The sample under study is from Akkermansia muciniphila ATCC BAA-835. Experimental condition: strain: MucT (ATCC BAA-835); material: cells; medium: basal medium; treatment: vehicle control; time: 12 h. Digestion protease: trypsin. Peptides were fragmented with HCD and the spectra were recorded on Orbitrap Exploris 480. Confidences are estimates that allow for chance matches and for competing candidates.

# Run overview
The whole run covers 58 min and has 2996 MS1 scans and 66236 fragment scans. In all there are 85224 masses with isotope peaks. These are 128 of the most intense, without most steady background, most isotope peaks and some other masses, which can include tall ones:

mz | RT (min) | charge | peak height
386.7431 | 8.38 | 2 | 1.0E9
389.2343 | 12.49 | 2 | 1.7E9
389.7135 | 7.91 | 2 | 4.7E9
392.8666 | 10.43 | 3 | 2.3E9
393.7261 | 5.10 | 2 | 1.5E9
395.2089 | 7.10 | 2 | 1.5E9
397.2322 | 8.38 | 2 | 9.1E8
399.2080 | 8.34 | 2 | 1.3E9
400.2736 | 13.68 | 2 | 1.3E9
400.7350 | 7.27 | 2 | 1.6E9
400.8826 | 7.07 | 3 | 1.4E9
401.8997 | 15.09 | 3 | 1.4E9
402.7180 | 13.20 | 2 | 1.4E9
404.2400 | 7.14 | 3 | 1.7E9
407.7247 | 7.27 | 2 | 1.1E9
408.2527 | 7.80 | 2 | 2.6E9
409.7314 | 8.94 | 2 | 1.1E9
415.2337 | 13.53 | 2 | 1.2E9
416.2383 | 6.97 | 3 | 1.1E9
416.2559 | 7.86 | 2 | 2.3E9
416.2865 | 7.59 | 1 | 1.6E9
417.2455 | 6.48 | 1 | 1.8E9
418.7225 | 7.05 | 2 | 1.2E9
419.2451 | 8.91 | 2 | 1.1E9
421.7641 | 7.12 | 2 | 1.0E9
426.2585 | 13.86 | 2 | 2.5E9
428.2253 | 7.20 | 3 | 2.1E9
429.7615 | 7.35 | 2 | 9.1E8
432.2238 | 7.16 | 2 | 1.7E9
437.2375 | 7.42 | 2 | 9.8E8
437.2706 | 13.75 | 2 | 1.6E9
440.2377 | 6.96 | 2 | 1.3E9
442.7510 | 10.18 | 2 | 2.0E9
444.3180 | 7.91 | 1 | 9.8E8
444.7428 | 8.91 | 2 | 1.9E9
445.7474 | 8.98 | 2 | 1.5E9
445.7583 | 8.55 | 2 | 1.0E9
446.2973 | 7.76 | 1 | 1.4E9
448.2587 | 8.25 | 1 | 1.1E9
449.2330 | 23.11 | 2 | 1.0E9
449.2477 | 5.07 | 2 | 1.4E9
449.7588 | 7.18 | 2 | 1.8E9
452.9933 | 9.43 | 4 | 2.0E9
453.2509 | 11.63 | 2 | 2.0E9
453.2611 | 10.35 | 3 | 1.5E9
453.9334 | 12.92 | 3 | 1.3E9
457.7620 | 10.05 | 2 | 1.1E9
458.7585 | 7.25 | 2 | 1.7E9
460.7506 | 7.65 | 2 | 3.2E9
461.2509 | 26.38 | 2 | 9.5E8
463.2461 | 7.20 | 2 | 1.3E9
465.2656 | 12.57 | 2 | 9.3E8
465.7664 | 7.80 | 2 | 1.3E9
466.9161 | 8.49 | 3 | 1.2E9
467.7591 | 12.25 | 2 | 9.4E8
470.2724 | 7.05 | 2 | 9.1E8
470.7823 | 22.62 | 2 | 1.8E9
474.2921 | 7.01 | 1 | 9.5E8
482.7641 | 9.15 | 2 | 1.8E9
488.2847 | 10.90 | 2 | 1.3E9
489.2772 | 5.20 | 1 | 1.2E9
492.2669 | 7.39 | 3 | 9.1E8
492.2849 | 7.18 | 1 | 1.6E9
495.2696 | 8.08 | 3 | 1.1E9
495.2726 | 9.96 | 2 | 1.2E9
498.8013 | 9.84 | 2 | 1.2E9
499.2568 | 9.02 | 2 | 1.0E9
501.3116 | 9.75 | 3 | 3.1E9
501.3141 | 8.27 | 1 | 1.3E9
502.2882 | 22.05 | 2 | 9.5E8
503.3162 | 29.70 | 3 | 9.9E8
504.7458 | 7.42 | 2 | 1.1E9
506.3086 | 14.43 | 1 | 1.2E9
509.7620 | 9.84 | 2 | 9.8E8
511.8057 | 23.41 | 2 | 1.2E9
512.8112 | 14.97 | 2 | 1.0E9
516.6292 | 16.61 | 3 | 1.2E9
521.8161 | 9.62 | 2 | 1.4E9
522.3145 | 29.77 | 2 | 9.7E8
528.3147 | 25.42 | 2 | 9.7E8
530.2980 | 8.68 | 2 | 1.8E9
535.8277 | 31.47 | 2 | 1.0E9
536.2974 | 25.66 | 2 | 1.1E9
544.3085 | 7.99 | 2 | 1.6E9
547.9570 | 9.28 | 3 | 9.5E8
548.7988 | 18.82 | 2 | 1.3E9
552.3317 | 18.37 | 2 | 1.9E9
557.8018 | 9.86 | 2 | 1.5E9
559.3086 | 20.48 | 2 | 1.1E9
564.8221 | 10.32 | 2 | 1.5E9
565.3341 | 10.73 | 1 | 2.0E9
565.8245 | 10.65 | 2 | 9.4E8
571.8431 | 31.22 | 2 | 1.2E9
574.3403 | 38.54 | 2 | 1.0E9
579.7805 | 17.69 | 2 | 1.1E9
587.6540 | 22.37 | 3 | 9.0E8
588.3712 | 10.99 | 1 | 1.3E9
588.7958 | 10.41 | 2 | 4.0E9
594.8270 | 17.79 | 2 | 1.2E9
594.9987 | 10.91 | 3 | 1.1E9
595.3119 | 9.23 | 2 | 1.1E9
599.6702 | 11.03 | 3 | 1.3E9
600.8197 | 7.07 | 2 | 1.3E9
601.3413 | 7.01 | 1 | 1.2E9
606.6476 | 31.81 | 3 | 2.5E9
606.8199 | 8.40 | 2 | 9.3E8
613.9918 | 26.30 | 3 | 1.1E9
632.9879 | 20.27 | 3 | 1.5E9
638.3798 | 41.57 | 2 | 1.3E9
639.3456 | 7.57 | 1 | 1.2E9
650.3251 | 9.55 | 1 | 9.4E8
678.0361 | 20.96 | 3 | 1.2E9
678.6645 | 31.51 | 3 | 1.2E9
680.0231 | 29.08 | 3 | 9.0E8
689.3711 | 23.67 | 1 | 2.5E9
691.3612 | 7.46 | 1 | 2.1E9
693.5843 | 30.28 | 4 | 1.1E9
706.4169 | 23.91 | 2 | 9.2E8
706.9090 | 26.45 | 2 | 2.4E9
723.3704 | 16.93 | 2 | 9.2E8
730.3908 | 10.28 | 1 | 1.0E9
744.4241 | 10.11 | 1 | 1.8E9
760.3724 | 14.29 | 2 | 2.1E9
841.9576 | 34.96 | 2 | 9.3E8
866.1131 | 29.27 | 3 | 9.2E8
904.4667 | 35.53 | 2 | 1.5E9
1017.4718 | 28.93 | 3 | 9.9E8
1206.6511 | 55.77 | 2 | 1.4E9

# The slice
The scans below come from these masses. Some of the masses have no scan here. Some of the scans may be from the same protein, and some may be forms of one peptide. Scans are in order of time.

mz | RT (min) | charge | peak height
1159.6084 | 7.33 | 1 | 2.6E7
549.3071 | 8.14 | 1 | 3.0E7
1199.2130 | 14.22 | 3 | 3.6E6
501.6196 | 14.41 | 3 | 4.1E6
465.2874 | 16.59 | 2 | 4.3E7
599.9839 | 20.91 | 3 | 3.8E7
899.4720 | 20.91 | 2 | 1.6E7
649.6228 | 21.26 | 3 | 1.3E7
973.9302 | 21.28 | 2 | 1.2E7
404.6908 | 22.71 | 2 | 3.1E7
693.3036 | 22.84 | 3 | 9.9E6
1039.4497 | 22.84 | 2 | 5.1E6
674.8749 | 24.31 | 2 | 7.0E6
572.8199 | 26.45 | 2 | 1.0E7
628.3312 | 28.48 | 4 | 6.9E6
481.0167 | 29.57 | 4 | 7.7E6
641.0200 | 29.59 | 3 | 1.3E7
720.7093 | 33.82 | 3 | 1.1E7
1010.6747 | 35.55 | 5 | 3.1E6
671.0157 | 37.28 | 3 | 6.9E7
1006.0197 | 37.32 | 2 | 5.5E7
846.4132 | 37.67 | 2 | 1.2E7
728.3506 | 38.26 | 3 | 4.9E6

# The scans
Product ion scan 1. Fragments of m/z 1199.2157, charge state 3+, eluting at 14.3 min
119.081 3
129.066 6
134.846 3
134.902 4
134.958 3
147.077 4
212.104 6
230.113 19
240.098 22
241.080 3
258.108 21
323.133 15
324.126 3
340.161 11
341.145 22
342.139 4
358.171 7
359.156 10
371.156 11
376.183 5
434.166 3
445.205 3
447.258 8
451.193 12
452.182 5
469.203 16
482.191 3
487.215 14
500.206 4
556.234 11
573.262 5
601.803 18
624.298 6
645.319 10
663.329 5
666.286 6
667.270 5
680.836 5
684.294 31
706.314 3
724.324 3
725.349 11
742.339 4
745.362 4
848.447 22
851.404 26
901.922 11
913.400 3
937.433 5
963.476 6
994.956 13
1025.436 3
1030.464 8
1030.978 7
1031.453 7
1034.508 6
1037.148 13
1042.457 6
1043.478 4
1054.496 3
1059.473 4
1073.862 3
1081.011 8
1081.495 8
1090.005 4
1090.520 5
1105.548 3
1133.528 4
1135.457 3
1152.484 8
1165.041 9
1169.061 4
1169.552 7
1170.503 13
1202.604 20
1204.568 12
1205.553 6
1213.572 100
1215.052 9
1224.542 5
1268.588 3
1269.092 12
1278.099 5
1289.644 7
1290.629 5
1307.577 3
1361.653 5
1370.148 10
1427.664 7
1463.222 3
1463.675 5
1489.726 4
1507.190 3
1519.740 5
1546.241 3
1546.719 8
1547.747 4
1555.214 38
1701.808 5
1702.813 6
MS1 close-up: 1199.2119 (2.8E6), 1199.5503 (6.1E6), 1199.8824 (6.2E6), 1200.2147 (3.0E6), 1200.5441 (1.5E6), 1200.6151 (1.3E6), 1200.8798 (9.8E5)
What it could be:
- EQTQPSADGQQPPATAGETPDEASPAADGKTDKASAA	0.99
Fragment assignments:
- AG internal, 129.066
- a2, 230.113
- b2-H2O, 240.098
- b2-NH3, 241.080
- b2, 258.108
- QTQ-H2O internal, 340.161
- b3-H2O, 341.145
- QTQ internal, 358.171
- b3, 359.156
- PSAD internal, 371.156
- y5, 447.258
- b4-H2O, 469.203
- b4, 487.215
- PSADGQ internal, 556.234
- y13^2, 601.803
- y14^2, 645.319
- y7, 663.329
- y15^2, 680.836
- b7-H2O, 724.324
- b7, 742.339
- y16^2, 745.362
- y9, 848.447
- y18^2, 851.404
- y19^2, 901.922
- y10, 963.476
- y21^2, 994.956
- y22^2, 1030.464
- y11, 1034.508
- b10, 1042.457
- y23^2, 1081.011
- y12, 1105.548
- b11-H2O, 1152.484
- y25^2, 1165.041
- b11, 1170.503
- y13, 1202.604
- y26-H2O^2, 1204.568
- y26^2, 1213.572
- y27-H2O^2, 1268.588
- y27-NH3^2, 1269.092
- y14, 1289.644
- y29^2, 1370.148
- y30^2, 1427.664
- y16, 1489.726
- y33-NH3^2, 1546.719
- y33^2, 1555.214
- y18, 1701.808
- y18 isotope, 1702.813

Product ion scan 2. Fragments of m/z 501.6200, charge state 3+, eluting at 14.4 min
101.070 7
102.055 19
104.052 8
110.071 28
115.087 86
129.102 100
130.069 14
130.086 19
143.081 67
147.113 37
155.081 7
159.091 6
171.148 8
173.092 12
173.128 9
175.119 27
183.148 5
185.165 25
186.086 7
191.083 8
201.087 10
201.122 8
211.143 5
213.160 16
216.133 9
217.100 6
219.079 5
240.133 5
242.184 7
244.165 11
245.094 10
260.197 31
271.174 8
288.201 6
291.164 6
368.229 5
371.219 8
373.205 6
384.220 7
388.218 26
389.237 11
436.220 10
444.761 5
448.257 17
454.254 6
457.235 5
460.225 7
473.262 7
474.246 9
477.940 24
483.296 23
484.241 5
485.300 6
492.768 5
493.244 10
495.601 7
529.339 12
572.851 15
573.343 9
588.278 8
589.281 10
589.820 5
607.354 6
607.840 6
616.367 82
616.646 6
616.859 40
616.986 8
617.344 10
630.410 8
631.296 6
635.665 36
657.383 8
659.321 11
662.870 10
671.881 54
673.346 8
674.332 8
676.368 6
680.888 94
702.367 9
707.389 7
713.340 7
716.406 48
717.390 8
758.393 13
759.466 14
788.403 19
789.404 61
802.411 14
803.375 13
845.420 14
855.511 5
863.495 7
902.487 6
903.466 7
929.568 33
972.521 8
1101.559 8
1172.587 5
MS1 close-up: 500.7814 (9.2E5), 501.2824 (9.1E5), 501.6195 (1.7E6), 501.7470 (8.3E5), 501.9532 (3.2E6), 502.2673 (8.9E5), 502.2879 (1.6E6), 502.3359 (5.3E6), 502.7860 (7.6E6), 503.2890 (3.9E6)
What it could be:
- AAESSKGIEKIELK	0.99
Fragment assignments:
- imm E, 102.055
- a2, 115.087
- y1-H2O, 129.102
- y1-NH3, 130.086
- b2, 143.081
- y1, 147.113
- y2-H2O, 242.184
- y2, 260.197
- y3, 389.237
- y13^3, 477.940
- y4-NH3, 485.300
- y9^2, 529.339
- y10^2, 572.851
- y11^2, 616.367
- y12-H2O^2, 671.881
- y12^2, 680.888
- y13^2, 716.406
- y6, 759.466
- y7-NH3, 855.511
- y8, 929.568

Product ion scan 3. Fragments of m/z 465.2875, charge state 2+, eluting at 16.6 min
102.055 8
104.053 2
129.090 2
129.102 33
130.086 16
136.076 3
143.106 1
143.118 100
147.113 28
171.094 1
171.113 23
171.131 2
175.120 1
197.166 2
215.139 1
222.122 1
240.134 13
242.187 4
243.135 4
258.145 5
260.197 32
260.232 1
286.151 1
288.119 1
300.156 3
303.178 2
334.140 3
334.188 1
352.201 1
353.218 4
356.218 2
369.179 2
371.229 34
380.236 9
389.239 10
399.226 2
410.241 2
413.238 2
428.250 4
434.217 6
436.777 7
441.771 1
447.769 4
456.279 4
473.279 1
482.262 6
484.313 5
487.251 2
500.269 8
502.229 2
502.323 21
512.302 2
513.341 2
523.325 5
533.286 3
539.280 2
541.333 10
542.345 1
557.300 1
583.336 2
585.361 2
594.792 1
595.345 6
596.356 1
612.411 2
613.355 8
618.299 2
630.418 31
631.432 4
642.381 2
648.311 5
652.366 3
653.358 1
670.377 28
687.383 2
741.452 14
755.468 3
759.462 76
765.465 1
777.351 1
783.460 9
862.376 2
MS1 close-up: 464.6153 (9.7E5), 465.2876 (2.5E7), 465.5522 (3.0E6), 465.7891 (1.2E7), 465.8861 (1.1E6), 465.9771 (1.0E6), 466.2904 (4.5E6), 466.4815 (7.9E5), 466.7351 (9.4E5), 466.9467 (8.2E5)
Against scan 2, the neutral mass is about 573.28 Da lighter. Recurring here: that scan's y1, y2, y3 and y6.
What it could be:
- GIEKIELK	0.99
Fragment assignments:
- imm E, 102.055
- y1-H2O, 129.102
- y1-NH3, 130.086
- a2, 143.118
- y1, 147.113
- b2, 171.113
- IE-CO internal, 215.139
- EK-H2O internal, 240.134
- y2-H2O, 242.187
- IE internal, 243.135
- EK internal, 258.145
- y2, 260.197
- b3, 300.156
- IEL internal, 356.218
- y3-H2O, 371.229
- y6^2, 380.236
- y3, 389.239
- b4-H2O, 410.241
- b4, 428.250
- y7^2, 436.777
- p-H2O^2, 456.279
- y4-H2O, 484.313
- EKIE internal, 500.269
- y4, 502.323
- a5, 513.341
- b5-H2O, 523.325
- b5, 541.333
- y5-H2O, 612.411
- y5, 630.418
- a6, 642.381
- b6-H2O, 652.366
- b6, 670.377
- y6-H2O, 741.452
- a7, 755.468
- y6, 759.462
- b7, 783.460
Probable co-eluting peptide: AKTADMEDVMQR [z=3] - y1 175.120, y2 303.178, y3 434.217, b5 487.251, y4 533.286, y5 648.311, y6 777.351

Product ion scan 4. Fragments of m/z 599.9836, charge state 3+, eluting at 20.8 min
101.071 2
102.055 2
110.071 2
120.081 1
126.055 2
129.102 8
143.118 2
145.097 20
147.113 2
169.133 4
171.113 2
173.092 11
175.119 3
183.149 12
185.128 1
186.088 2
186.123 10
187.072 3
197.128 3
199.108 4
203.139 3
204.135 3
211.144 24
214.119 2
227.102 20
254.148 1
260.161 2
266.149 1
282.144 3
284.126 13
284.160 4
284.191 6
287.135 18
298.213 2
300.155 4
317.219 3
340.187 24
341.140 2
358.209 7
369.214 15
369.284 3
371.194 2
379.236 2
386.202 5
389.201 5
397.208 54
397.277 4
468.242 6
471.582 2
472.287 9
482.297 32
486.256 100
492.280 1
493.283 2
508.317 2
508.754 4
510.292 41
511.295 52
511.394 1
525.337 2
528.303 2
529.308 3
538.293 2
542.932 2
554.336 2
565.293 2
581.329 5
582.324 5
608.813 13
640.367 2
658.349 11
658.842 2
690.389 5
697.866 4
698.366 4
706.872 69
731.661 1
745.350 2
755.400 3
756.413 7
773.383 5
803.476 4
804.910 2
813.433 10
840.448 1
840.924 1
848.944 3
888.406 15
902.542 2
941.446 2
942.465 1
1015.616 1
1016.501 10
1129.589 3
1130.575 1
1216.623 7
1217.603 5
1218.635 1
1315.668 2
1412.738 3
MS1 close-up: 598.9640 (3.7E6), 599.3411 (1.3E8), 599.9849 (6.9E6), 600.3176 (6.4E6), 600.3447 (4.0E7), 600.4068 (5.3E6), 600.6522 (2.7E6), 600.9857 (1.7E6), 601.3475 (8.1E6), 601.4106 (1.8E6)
What it could be:
- TANVPVSLKDDGEPISR	0.98
Fragment assignments:
- imm E, 102.055
- a2, 145.097
- b2, 173.092
- y1, 175.119
- PVS-H2O internal, 266.149
- GEP internal, 284.126
- PVS internal, 284.160
- b3, 287.135
- EPI internal, 340.187
- y3-NH3, 358.209
- b4, 386.202
- GEPI internal, 397.208
- y4, 472.287
- y9^2, 508.754
- PVSLK internal, 525.337
- y10^2, 565.293
- b6, 582.324
- y11^2, 608.813
- PVSLKD internal, 640.367
- y6, 658.349
- y13-H2O^2, 697.866
- y13-NH3^2, 698.366
- y13^2, 706.872
- y14^2, 756.413
- y7, 773.383
- y15-NH3^2, 804.910
- y15^2, 813.433
- y16^2, 848.944
- y8, 888.406
- y9, 1016.501
- y10, 1129.589
- y11, 1216.623
- y12, 1315.668
- y13, 1412.738

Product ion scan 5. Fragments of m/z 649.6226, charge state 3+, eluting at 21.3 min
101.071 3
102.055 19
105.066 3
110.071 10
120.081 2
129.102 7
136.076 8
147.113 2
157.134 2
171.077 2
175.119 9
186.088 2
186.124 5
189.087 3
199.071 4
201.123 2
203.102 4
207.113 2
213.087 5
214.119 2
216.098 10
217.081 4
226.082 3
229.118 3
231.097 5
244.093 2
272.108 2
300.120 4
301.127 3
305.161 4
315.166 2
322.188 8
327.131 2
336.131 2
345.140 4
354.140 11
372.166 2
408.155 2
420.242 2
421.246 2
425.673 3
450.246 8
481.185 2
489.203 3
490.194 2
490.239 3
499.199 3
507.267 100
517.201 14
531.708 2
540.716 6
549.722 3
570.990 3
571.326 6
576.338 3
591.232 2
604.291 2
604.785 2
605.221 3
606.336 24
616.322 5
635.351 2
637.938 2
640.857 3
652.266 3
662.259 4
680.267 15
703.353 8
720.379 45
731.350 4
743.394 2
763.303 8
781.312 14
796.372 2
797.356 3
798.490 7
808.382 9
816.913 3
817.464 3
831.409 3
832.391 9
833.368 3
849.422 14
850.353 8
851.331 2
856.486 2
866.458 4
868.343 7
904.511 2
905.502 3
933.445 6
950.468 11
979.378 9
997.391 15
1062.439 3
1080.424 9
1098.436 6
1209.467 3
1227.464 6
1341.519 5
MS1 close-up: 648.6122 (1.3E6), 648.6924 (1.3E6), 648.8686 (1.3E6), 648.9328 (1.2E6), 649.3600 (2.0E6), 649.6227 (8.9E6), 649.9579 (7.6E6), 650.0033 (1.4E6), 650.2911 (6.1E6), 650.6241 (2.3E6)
What it could be:
- TDHYYTSETENVGQFR	0.99
Fragment assignments:
- imm Q, 101.071
- imm E, 102.055
- imm H, 110.071
- imm F, 120.081
- imm Y, 136.076
- y1, 175.119
- GQ internal, 186.088
- NV-CO internal, 186.124
- a2, 189.087
- b2-H2O, 199.071
- ET-CO internal, 203.102
- ET-H2O internal, 213.087
- NV internal, 214.119
- EN-CO internal, 216.098
- b2, 217.081
- EN-H2O internal, 226.082
- ET internal, 231.097
- EN internal, 244.093
- HY internal, 301.127
- y2-NH3, 305.161
- y2, 322.188
- TEN-H2O internal, 327.131
- b3-H2O, 336.131
- TEN internal, 345.140
- b3, 354.140
- b7-H2O^2, 425.673
- y3, 450.246
- b8-H2O^2, 490.194
- y4-NH3, 490.239
- b8^2, 499.199
- y4, 507.267
- b4, 517.201
- b9-H2O^2, 540.716
- b9^2, 549.722
- y5, 606.336
- b5-H2O, 662.259
- b5, 680.267
- y6-NH3, 703.353
- y6, 720.379
- b6-H2O, 763.303
- b6, 781.312
- y13^2, 797.356
- y7-H2O, 831.409
- y7-NH3, 832.391
- y7, 849.422
- b7, 868.343
- y8-NH3, 933.445
- y8, 950.468
- b8-H2O, 979.378
- b8, 997.391
- b9-H2O, 1080.424
- b9, 1098.436
- b10-H2O, 1209.467
- b11, 1341.519

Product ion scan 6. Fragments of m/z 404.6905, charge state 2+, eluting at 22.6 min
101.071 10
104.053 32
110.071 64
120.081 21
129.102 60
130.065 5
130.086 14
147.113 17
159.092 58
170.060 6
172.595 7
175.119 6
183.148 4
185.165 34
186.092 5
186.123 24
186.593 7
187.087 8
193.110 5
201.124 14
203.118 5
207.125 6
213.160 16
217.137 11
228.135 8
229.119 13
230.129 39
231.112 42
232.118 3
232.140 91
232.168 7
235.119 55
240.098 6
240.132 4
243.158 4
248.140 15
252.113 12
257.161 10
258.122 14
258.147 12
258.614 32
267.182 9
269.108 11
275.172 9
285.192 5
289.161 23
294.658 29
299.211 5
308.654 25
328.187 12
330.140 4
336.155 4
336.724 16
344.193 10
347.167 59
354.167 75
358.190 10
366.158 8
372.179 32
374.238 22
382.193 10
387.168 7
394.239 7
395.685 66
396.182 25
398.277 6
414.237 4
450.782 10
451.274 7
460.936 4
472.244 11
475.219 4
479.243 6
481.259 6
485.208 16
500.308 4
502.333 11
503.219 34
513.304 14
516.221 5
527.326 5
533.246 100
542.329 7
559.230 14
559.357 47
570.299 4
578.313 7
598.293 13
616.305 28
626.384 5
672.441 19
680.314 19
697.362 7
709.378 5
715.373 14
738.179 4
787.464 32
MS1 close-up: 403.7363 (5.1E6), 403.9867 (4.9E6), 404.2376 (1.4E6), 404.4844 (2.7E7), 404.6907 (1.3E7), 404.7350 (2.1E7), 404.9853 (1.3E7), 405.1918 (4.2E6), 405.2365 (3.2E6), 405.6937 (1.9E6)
What it could be: no peptide assigned
Seems to contain ions of: HPHMIVLDLGKVQK [z=4] - y1 147.113, b2 235.119, y2 275.172, b3 372.179, y3 374.238, y4 502.333, b4 503.219, y5 559.357, b5 616.305, y6 672.441, b6 715.373, y7 787.464

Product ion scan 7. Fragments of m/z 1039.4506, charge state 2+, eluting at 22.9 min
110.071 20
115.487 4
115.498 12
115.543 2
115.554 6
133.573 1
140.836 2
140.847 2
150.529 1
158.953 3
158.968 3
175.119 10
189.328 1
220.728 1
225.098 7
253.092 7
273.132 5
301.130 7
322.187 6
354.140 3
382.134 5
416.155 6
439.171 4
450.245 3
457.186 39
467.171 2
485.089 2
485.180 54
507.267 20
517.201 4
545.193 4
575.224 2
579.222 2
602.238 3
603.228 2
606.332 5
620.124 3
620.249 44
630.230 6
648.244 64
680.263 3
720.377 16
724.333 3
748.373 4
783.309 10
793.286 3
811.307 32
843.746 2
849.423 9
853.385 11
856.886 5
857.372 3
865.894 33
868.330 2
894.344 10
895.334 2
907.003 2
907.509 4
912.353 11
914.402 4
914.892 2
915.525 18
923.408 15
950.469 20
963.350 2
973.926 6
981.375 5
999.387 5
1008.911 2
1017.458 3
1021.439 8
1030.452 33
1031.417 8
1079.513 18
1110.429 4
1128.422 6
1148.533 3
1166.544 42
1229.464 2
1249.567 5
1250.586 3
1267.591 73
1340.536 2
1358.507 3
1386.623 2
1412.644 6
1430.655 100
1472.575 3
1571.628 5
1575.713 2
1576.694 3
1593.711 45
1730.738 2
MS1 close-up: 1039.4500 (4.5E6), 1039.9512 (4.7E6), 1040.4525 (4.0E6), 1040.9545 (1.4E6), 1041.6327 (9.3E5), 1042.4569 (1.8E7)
Compared with scan 5, the neutral mass is about 131.04 Da heavier. The peaks in common include scan 5's y1, y2, y3, y4, y5, y6, y7 and y8. Moved by the same mass: scan 5's b3 to 485.180 (b4 here), b4 to 648.244 (b5 here), b5 to 811.307 (b6 here), b6 to 912.353 (b7 here), b7 to 999.387 (b8 here).
What it could be:
- MTDHYYTSETENVGQFR	0.99
Fragment assignments:
- imm H, 110.071
- y1, 175.119
- DH-CO internal, 225.098
- DH internal, 253.092
- HY-CO internal, 273.132
- HY internal, 301.130
- y2, 322.187
- TDH internal, 354.140
- DHY internal, 416.155
- y3, 450.245
- a4, 457.186
- b4-H2O, 467.171
- b4, 485.180
- y4, 507.267
- TDHY internal, 517.201
- DHYY internal, 579.222
- y5, 606.332
- a5, 620.249
- b5-H2O, 630.230
- b5, 648.244
- y6, 720.377
- a6, 783.309
- b6, 811.307
- y7, 849.423
- y14-H2O^2, 856.886
- y14-NH3^2, 857.372
- y14^2, 865.894
- b7-H2O, 894.344
- b7, 912.353
- y15-H2O^2, 914.402
- y15-NH3^2, 914.892
- y15^2, 923.408
- y8, 950.469
- y16^2, 973.926
- b8-H2O, 981.375
- b8, 999.387
- p-H2O^2, 1030.452
- y9, 1079.513
- b9-H2O, 1110.429
- b9, 1128.422
- y10-H2O, 1148.533
- y10, 1166.544
- b10, 1229.464
- y11-H2O, 1249.567
- y11, 1267.591
- b11, 1358.507
- y12-H2O, 1412.644
- y12, 1430.655
- b12, 1472.575
- b13, 1571.628
- y13-H2O, 1575.713
- y13-NH3, 1576.694
- y13, 1593.711

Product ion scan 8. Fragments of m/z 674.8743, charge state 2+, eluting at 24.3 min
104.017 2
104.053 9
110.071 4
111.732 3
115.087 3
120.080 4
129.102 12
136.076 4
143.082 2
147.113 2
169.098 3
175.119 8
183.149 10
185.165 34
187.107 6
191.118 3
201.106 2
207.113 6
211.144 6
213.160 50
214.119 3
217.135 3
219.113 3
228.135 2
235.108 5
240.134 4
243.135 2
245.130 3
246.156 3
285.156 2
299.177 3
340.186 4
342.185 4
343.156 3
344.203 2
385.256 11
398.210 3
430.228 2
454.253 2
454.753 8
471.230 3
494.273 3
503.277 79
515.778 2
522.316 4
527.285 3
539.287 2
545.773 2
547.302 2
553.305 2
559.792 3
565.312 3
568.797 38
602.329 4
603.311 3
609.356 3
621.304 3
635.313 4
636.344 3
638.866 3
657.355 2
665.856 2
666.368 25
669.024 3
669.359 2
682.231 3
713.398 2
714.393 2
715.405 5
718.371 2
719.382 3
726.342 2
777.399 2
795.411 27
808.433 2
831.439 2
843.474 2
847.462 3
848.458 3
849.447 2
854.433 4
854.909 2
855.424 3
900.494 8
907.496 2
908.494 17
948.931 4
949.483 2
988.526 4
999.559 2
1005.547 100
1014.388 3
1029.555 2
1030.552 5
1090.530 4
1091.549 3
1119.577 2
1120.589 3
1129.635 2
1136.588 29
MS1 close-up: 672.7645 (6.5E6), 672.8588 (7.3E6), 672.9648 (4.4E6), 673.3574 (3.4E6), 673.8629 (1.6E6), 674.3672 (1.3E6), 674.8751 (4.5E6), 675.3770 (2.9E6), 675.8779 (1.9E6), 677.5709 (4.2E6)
What it could be:
- VIMPLEGSHPLR	0.99
Fragment assignments:
- imm M, 104.053
- imm H, 110.071
- y1, 175.119
- PL-CO internal, 183.149
- a2, 185.165
- PL internal, 211.144
- b2, 213.160
- IM-CO internal, 217.135
- LE internal, 243.135
- IM internal, 245.130
- PLE internal, 340.186
- IMP internal, 342.185
- b3, 344.203
- y3, 385.256
- y7^2, 398.210
- y8^2, 454.753
- MPLE internal, 471.230
- y9-H2O^2, 494.273
- y9^2, 503.277
- y4, 522.316
- y10-H2O^2, 559.792
- y10^2, 568.797
- y6, 666.368
- y7-H2O, 777.399
- y7, 795.411
- y8, 908.494
- y9-NH3, 988.526
- y9, 1005.547
- y10, 1136.588
Probable co-eluting peptide: DVPREEKPAVGQLLNEAR [z=3] - y2 246.156, y5 602.329, y6 715.405, b6 726.342, y7 843.474, b7 854.433, y8 900.494, y9 999.559

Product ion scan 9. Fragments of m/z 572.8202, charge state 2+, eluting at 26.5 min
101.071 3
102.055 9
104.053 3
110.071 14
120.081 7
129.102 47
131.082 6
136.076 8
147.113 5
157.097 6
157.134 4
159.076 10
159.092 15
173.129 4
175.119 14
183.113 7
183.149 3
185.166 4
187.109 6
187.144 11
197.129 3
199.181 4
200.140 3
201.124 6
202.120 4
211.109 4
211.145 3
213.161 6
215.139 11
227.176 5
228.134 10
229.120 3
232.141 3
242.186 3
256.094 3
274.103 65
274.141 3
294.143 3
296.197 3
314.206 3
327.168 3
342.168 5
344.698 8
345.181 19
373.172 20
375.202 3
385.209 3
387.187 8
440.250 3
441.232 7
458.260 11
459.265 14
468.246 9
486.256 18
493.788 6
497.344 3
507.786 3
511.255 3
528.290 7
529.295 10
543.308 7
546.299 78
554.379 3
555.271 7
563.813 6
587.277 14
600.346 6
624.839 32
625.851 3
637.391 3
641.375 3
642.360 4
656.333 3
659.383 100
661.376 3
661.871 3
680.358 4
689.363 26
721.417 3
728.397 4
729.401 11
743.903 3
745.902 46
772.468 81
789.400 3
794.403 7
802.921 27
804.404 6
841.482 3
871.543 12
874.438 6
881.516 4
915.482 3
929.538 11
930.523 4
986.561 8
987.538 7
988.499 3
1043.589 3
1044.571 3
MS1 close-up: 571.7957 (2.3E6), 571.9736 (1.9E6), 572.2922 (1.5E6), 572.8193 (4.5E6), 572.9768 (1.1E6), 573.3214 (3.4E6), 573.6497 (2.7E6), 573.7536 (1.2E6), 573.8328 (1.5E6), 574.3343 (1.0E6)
What it could be:
- TGDVLISINGR	0.99
Fragment assignments:
- a2, 131.082
- b2, 159.076
- IS-CO internal, 173.129
- y1, 175.119
- IS-H2O internal, 183.113
- VL-CO internal, 185.166
- LI-CO internal, 199.181
- IN-CO internal, 200.140
- IS internal, 201.124
- VL internal, 213.161
- LI internal, 227.176
- IN internal, 228.134
- y2, 232.141
- b3-H2O, 256.094
- b3, 274.103
- LIS-H2O internal, 296.197
- LIS internal, 314.206
- b4, 373.172
- GDVL internal, 385.209
- a5, 458.260
- y4, 459.265
- b5-H2O, 468.246
- b5, 486.256
- y9^2, 493.788
- y5-H2O, 528.290
- y5, 546.299
- p-H2O^2, 563.813
- y6-H2O, 641.375
- y6-NH3, 642.360
- y6, 659.383
- y7, 772.468
- y8, 871.543
- y9, 986.561
- y10, 1043.589

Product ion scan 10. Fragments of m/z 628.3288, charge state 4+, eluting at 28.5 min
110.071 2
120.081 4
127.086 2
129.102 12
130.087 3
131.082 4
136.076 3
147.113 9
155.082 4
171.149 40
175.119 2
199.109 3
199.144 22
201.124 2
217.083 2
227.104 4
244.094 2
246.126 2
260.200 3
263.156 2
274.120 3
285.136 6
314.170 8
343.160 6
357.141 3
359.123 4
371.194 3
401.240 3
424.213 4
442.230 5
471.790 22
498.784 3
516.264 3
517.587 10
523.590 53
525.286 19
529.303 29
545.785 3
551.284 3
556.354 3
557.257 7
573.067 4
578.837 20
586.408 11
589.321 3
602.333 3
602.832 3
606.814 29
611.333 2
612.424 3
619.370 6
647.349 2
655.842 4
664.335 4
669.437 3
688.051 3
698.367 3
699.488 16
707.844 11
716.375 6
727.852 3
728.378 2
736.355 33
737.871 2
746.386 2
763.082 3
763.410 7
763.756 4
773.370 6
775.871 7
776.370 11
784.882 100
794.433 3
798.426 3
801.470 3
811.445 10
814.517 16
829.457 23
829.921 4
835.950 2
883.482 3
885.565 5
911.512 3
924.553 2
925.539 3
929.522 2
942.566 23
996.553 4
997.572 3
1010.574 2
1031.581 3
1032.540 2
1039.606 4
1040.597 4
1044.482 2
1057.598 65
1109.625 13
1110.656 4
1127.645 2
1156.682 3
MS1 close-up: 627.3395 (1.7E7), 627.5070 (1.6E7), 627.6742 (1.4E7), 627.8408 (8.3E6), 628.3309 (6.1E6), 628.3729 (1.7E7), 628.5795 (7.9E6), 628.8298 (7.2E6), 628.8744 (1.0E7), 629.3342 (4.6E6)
What it could be:
- SWNKLSLIPGSDYPQIADRHGR	0.99
Fragment assignments:
- imm H, 110.071
- imm Y, 136.076
- y1, 175.119
- a2, 246.126
- y4^2, 263.156
- b2, 274.120
- PGSD internal, 357.141
- b4, 516.264
- y14^3, 523.590
- y9^2, 525.286
- y10^2, 606.814
- b5-H2O, 611.333
- y11^2, 664.335
- b6-H2O, 698.367
- y12^2, 707.844
- b6, 716.375
- y13-NH3^2, 727.852
- y13^2, 736.355
- y20^3, 746.386
- y14-H2O^2, 775.871
- y14-NH3^2, 776.370
- y14^2, 784.882
- b7-H2O, 811.445
- b7, 829.457
- y9-NH3, 1032.540
- b9, 1039.606
Probable co-eluting peptide: VVDGADIGRLLK [z=2] - y1 147.113, b2 199.144, y2 260.200, b3 314.170, b4 371.194, b5 442.230, b6 557.257, y5 586.408, y6 699.488, y7 814.517, b10 996.553, y10 1057.598

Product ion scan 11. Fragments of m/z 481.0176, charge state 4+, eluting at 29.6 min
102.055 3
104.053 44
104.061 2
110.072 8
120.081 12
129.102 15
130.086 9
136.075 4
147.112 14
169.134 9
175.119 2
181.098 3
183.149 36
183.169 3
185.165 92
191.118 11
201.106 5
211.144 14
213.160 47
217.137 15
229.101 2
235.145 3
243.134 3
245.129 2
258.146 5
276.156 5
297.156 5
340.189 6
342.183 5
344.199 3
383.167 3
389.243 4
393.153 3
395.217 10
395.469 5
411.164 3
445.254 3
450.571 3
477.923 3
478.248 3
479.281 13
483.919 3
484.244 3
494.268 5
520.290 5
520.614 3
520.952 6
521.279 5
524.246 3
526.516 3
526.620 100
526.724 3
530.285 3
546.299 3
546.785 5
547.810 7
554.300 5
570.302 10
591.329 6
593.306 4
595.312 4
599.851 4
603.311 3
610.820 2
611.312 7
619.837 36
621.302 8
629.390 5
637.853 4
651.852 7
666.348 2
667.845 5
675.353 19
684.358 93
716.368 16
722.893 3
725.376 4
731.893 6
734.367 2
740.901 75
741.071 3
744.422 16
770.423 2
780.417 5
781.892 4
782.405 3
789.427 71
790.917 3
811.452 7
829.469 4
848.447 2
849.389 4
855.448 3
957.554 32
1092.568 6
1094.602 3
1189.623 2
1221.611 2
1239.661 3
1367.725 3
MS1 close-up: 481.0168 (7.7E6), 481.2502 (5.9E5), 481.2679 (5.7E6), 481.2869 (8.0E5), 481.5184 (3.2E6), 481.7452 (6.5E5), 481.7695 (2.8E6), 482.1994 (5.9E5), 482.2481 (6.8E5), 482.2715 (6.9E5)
Relative to scan 8, the neutral mass is about 572.31 Da heavier. The peaks in common include that scan's b2 and b3. Moved by the same mass, divided by the ion's charge: scan 8's y3 to 957.554 (y8 here), y4 to 1094.602 (y9 here), y7 to 1367.725 (y12 here), y7^2 to 684.358 (y12^2 here), y8^2 to 740.901 (y13^2 here).
What it could be:
- VIMPLEGSHPLRAMLEK	0.99
Fragment assignments:
- imm E, 102.055
- imm M, 104.053
- imm H, 110.072
- y1-H2O, 129.102
- y1-NH3, 130.086
- y1, 147.112
- PL-CO internal, 183.149
- a2, 185.165
- MP-CO internal, 201.106
- PL internal, 211.144
- b2, 213.160
- MP internal, 229.101
- LE internal, 243.134
- y2-H2O, 258.146
- y2, 276.156
- PLE internal, 340.189
- IMP internal, 342.183
- b3, 344.199
- y3, 389.243
- y14^4, 395.217
- y14^4 isotope, 395.469
- EGSH internal, 411.164
- y8^2, 479.281
- PLEGS internal, 484.244
- y13^3, 494.268
- y14^3, 526.620
- y9^2, 547.810
- y15^3, 570.302
- y10^2, 591.329
- y11^2, 619.837
- PLEGSH internal, 621.302
- y12-H2O^2, 675.353
- y12^2, 684.358
- y13-H2O^2, 731.893
- y13^2, 740.901
- y14-H2O^2, 780.417
- y14^2, 789.427
- y8, 957.554
- y9, 1094.602
- y12, 1367.725

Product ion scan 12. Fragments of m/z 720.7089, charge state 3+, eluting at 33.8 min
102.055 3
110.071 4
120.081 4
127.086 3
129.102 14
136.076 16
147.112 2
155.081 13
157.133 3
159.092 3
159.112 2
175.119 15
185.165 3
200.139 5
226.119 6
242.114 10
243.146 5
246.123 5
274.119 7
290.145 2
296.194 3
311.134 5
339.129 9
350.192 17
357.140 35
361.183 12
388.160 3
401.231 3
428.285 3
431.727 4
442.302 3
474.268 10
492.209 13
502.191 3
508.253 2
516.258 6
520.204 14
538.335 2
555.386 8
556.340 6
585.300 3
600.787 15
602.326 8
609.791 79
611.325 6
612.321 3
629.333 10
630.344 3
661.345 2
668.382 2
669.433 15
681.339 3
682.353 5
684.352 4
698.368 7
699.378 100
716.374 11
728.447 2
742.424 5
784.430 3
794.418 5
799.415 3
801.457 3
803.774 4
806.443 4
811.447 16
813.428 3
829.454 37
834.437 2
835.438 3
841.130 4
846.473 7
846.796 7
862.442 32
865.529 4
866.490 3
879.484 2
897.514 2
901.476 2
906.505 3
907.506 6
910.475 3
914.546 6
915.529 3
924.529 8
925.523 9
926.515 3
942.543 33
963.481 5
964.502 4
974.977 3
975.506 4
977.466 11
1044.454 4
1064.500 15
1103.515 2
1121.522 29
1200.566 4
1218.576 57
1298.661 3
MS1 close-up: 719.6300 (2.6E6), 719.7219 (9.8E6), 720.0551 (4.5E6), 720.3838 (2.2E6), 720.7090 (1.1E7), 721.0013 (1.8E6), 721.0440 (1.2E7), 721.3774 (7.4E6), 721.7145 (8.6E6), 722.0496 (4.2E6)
Against scan 10, this peptide measures about 350.18 Da lighter. Shared peaks include that scan's b2, b4, b6, b7 and y1. Moved by the same mass, divided by the ion's charge: that scan's y9^2 to 350.192 (y6^2 here), y10^2 to 431.727 (y7^2 here), y14^2 to 609.791 (y11^2 here).
What it could be:
- SWNKLSLIPGSDYPQIADR	0.99
Fragment assignments:
- PG-CO internal, 127.086
- imm Y, 136.076
- PG internal, 155.081
- imm W, 159.092
- y1, 175.119
- PQ internal, 226.119
- PGS internal, 242.114
- NK internal, 243.146
- a2, 246.123
- b2, 274.119
- y2, 290.145
- y6^2, 350.192
- PGSD internal, 357.140
- y3, 361.183
- b3, 388.160
- y7^2, 431.727
- KLSL internal, 442.302
- y4, 474.268
- b4, 516.258
- PGSDY internal, 520.204
- y5-NH3, 585.300
- y11-H2O^2, 600.787
- y5, 602.326
- y11^2, 609.791
- b5-H2O, 611.325
- b5-NH3, 612.321
- b5, 629.333
- y6-NH3, 682.353
- b6-H2O, 698.368
- y6, 699.378
- b6, 716.374
- a7, 801.457
- b7-H2O, 811.447
- b7, 829.454
- y7, 862.442
- a8, 914.546
- b8-H2O, 924.529
- b8-NH3, 925.523
- b8, 942.543
- y8, 977.466
- y9, 1064.500
- y10-H2O, 1103.515
- y10, 1121.522
- y11-H2O, 1200.566
- y11, 1218.576
- b12, 1298.661

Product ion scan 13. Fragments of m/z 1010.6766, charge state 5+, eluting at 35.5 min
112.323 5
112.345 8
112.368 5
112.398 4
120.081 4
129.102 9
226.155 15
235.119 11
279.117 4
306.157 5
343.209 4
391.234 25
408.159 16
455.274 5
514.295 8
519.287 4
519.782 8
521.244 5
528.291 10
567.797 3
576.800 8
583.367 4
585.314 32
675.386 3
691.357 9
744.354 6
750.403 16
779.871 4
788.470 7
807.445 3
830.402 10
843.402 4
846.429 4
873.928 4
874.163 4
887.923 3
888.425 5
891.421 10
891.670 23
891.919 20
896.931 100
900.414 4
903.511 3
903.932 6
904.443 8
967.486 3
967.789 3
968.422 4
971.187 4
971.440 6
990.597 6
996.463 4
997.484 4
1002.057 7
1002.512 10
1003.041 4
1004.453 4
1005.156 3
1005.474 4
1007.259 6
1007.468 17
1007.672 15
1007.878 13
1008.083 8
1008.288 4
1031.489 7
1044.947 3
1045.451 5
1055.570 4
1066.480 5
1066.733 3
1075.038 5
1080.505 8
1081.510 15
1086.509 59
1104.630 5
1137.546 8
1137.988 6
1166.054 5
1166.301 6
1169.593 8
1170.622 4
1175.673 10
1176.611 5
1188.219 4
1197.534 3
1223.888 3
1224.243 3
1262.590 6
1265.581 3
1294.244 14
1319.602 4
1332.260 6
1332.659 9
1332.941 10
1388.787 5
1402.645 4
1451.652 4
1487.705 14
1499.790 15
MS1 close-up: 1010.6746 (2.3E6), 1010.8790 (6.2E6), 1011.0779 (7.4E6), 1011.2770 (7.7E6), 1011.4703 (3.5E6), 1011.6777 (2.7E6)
What it could be: unidentified

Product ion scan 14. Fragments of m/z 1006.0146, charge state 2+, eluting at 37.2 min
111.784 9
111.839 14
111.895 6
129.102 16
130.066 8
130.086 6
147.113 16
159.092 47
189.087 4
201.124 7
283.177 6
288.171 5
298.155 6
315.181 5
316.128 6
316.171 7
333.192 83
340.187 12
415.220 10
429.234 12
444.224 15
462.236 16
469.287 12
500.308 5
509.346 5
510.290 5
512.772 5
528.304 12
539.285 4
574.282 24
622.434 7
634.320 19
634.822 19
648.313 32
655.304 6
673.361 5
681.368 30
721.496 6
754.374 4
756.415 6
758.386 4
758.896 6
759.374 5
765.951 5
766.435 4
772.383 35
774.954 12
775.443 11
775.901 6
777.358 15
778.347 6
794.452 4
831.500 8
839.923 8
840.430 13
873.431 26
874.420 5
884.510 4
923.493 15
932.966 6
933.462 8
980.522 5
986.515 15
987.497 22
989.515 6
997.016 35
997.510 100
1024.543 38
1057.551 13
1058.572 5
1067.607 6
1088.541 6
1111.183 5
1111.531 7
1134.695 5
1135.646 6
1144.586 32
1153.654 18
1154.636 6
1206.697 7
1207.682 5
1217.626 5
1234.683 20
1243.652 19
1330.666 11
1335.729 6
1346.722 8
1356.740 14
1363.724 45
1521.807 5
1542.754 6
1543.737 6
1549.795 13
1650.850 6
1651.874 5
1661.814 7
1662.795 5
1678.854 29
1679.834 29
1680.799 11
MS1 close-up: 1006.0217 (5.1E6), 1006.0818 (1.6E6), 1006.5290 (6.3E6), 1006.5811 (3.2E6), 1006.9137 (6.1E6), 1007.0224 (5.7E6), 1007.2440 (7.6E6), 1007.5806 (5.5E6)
What it could be:
- QALRPDLETPIEWEWK	0.99
Fragment assignments:
- y1-H2O, 129.102
- y1-NH3, 130.086
- y1, 147.113
- imm W, 159.092
- y2-H2O, 315.181
- EW internal, 316.128
- y2, 333.192
- PIE internal, 340.187
- y3-H2O, 444.224
- y3, 462.236
- b4, 469.287
- b9^2, 512.772
- y4, 648.313
- b12-H2O^2, 673.361
- b6, 681.368
- y5, 777.358
- b7, 794.452
- b14^2, 839.923
- b14^2 isotope, 840.430
- b8, 923.493
- b15^2, 932.966
- b15^2 isotope, 933.462
- y7, 987.497
- p-H2O^2, 997.016
- p-NH3^2, 997.510
- b9, 1024.543
- y8, 1088.541
- b11, 1234.683
- y10, 1330.666
- a12, 1335.729
- b12, 1363.724
- a13, 1521.807
- y12, 1542.754
- b13, 1549.795
- a14, 1650.850
- b14-NH3, 1661.814
- b14, 1678.854
Probable co-eluting peptide: ISLDVLDKPATPGKLILVSAITPTPSGEGK [z=3] - b2 201.124, b4 429.234, b5 528.304, y6 574.282, b7 756.415, y8 772.383, y9 873.431, b8 884.510, y10 986.515, y11 1057.551, y12 1144.586, y13 1243.652, y14 1356.740

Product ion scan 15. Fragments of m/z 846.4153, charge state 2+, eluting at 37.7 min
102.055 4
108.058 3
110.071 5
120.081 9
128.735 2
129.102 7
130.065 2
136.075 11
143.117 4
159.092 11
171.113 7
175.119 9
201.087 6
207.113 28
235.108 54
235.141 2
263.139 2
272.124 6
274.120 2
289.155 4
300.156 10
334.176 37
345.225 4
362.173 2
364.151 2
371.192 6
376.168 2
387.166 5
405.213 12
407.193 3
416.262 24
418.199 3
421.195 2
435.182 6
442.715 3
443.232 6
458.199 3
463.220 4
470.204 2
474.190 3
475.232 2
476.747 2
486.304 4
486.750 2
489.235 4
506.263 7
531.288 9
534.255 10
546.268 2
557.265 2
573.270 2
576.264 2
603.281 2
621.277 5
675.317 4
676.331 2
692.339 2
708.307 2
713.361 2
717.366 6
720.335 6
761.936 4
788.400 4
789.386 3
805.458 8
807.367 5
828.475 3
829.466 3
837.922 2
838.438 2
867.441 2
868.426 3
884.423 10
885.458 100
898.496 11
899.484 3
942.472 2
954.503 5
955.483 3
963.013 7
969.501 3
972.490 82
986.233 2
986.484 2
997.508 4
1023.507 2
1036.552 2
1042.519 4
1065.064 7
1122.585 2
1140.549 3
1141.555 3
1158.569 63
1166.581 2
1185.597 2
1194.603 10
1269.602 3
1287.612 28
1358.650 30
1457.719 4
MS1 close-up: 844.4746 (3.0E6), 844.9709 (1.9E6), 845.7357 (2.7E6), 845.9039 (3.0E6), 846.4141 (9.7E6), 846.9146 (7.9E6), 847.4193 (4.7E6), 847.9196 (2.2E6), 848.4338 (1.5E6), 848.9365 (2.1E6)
What it could be:
- AYVAEWSPAWDAGLR	0.99
Fragment assignments:
- imm E, 102.055
- imm Y, 136.075
- VA-CO internal, 143.117
- imm W, 159.092
- VA internal, 171.113
- y1, 175.119
- AE internal, 201.087
- a2, 207.113
- b2, 235.108
- YV internal, 263.139
- WS internal, 274.120
- VAE internal, 300.156
- b3, 334.176
- y3, 345.225
- AEW internal, 387.166
- b4, 405.213
- y4, 416.262
- y8^2, 443.232
- YVAE internal, 463.220
- PAWD internal, 470.204
- y9^2, 486.750
- a5, 506.263
- y5, 531.288
- b5, 534.255
- a6, 692.339
- y6, 717.366
- b6, 720.335
- y7, 788.400
- b7, 807.367
- y8-H2O, 867.441
- y8-NH3, 868.426
- y8, 885.458
- y9, 972.490
- y10-H2O, 1140.549
- y10, 1158.569
- y11-H2O, 1269.602
- y11, 1287.612
- y12, 1358.650
- y13, 1457.719
Probable co-eluting peptide: LRVDDGGNGIGSDGFEWSGLRLEGPGGTVPLTR [z=4] - y4 486.304, b7 713.361, b9 884.423, b10 997.508, b12 1141.555

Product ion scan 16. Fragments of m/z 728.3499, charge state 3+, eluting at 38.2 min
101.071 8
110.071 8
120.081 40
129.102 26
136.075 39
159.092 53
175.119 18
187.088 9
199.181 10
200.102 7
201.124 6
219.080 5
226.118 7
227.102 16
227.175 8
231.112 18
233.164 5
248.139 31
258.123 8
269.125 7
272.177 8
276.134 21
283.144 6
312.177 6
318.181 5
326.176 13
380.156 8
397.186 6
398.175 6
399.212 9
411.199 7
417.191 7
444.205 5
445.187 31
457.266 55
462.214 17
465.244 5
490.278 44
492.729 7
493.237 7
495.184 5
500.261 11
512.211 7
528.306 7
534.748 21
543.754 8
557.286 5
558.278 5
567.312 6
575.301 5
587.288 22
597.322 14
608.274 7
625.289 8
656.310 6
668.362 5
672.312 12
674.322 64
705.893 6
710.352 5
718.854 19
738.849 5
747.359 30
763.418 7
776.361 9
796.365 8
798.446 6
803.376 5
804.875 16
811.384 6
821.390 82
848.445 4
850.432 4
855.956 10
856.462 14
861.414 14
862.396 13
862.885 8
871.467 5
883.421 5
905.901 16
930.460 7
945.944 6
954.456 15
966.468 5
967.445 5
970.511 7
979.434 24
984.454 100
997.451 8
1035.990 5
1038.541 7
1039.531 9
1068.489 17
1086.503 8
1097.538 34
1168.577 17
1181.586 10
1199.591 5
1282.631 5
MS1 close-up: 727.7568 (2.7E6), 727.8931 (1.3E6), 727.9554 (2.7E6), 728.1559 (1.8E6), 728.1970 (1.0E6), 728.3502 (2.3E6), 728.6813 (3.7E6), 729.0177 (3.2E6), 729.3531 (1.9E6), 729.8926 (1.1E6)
What it could be:
- QFWLDGPGNALYFSSTSHR	0.99
Fragment assignments:
- a1, 101.071
- imm H, 110.071
- imm F, 120.081
- imm Y, 136.075
- imm W, 159.092
- y1, 175.119
- a2, 248.139
- b2-H2O, 258.123
- PGN internal, 269.125
- b2, 276.134
- y2, 312.177
- YFS internal, 398.175
- y3, 399.212
- y7^2, 411.199
- b3-H2O, 444.205
- b3-NH3, 445.187
- b3, 462.214
- y8^2, 492.729
- y4, 500.261
- b4-H2O, 557.286
- b4-NH3, 558.278
- b4, 575.301
- y5, 587.288
- y6-H2O, 656.310
- b5-H2O, 672.312
- y6, 674.322
- y13^2, 718.854
- y14-NH3^2, 738.849
- y15-NH3^2, 796.365
- y7-H2O, 803.376
- y15^2, 804.875
- y7, 821.390
- y16^2, 861.414
- b8-H2O, 883.421
- y17-NH3^2, 945.944
- y17^2, 954.456
- y8, 984.454
- b9-H2O, 997.451
- b10-H2O, 1068.489
- b10, 1086.503
- y9, 1097.538
- y10, 1168.577
- b11-H2O, 1181.586
- b11, 1199.591
- y11, 1282.631

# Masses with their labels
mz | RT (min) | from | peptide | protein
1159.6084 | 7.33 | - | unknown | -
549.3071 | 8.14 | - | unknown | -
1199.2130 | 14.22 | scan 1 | EQTQPSADGQQPPATAGETPDEASPAADGKTDKASAA | PDZ domain-containing protein (B2ULS0)
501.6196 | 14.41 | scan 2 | AAESSKGIEKIELK | OsmC family protein (B2ULH2)
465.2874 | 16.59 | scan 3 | GIEKIELK | OsmC family protein (B2ULH2)
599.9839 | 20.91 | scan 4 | TANVPVSLKDDGEPISR | PDZ domain-containing protein (B2ULS0)
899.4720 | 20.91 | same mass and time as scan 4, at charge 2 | TANVPVSLKDDGEPISR | PDZ domain-containing protein (B2ULS0)
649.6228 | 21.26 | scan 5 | TDHYYTSETENVGQFR | OsmC family protein (B2ULH2)
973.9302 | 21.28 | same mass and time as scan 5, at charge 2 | TDHYYTSETENVGQFR | OsmC family protein (B2ULH2)
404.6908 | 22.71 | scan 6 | unknown | -
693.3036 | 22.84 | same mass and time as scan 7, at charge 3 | MTDHYYTSETENVGQFR | OsmC family protein (B2ULH2)
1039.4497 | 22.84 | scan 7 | MTDHYYTSETENVGQFR | OsmC family protein (B2ULH2)
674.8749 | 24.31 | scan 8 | VIMPLEGSHPLR | OsmC family protein (B2ULH2)
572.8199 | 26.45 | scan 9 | TGDVLISINGR | PDZ domain-containing protein (B2ULS0)
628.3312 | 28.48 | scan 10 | SWNKLSLIPGSDYPQIADRHGR | PDZ domain-containing protein (B2ULS0)
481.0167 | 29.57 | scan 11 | VIMPLEGSHPLRAMLEK | OsmC family protein (B2ULH2)
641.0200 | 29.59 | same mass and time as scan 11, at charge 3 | VIMPLEGSHPLRAMLEK | OsmC family protein (B2ULH2)
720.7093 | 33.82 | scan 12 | SWNKLSLIPGSDYPQIADR | PDZ domain-containing protein (B2ULS0)
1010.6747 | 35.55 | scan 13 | unknown | -
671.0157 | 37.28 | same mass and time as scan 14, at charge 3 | QALRPDLETPIEWEWK | OsmC family protein (B2ULH2)
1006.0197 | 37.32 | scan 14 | QALRPDLETPIEWEWK | OsmC family protein (B2ULH2)
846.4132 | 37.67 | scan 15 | AYVAEWSPAWDAGLR | PDZ domain-containing protein (B2ULS0)
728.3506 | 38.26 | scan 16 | QFWLDGPGNALYFSSTSHR | PDZ domain-containing protein (B2ULS0)

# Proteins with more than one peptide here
- Scans 1, 4, 9, 10, 12, 15 and 16: 7 peptides of PDZ domain-containing protein (Amuc_0119, B2ULS0). These scans cover residues 86-102, 149-170, 266-284, 310-335 and 403-439 of its 439 residues.
- Scans 2, 3, 5, 7, 8, 11 and 14: 7 peptides of OsmC family protein (Amuc_1538, B2ULH2). These scans cover residues 1-17, 82-112 and 121-136 of its 136 residues.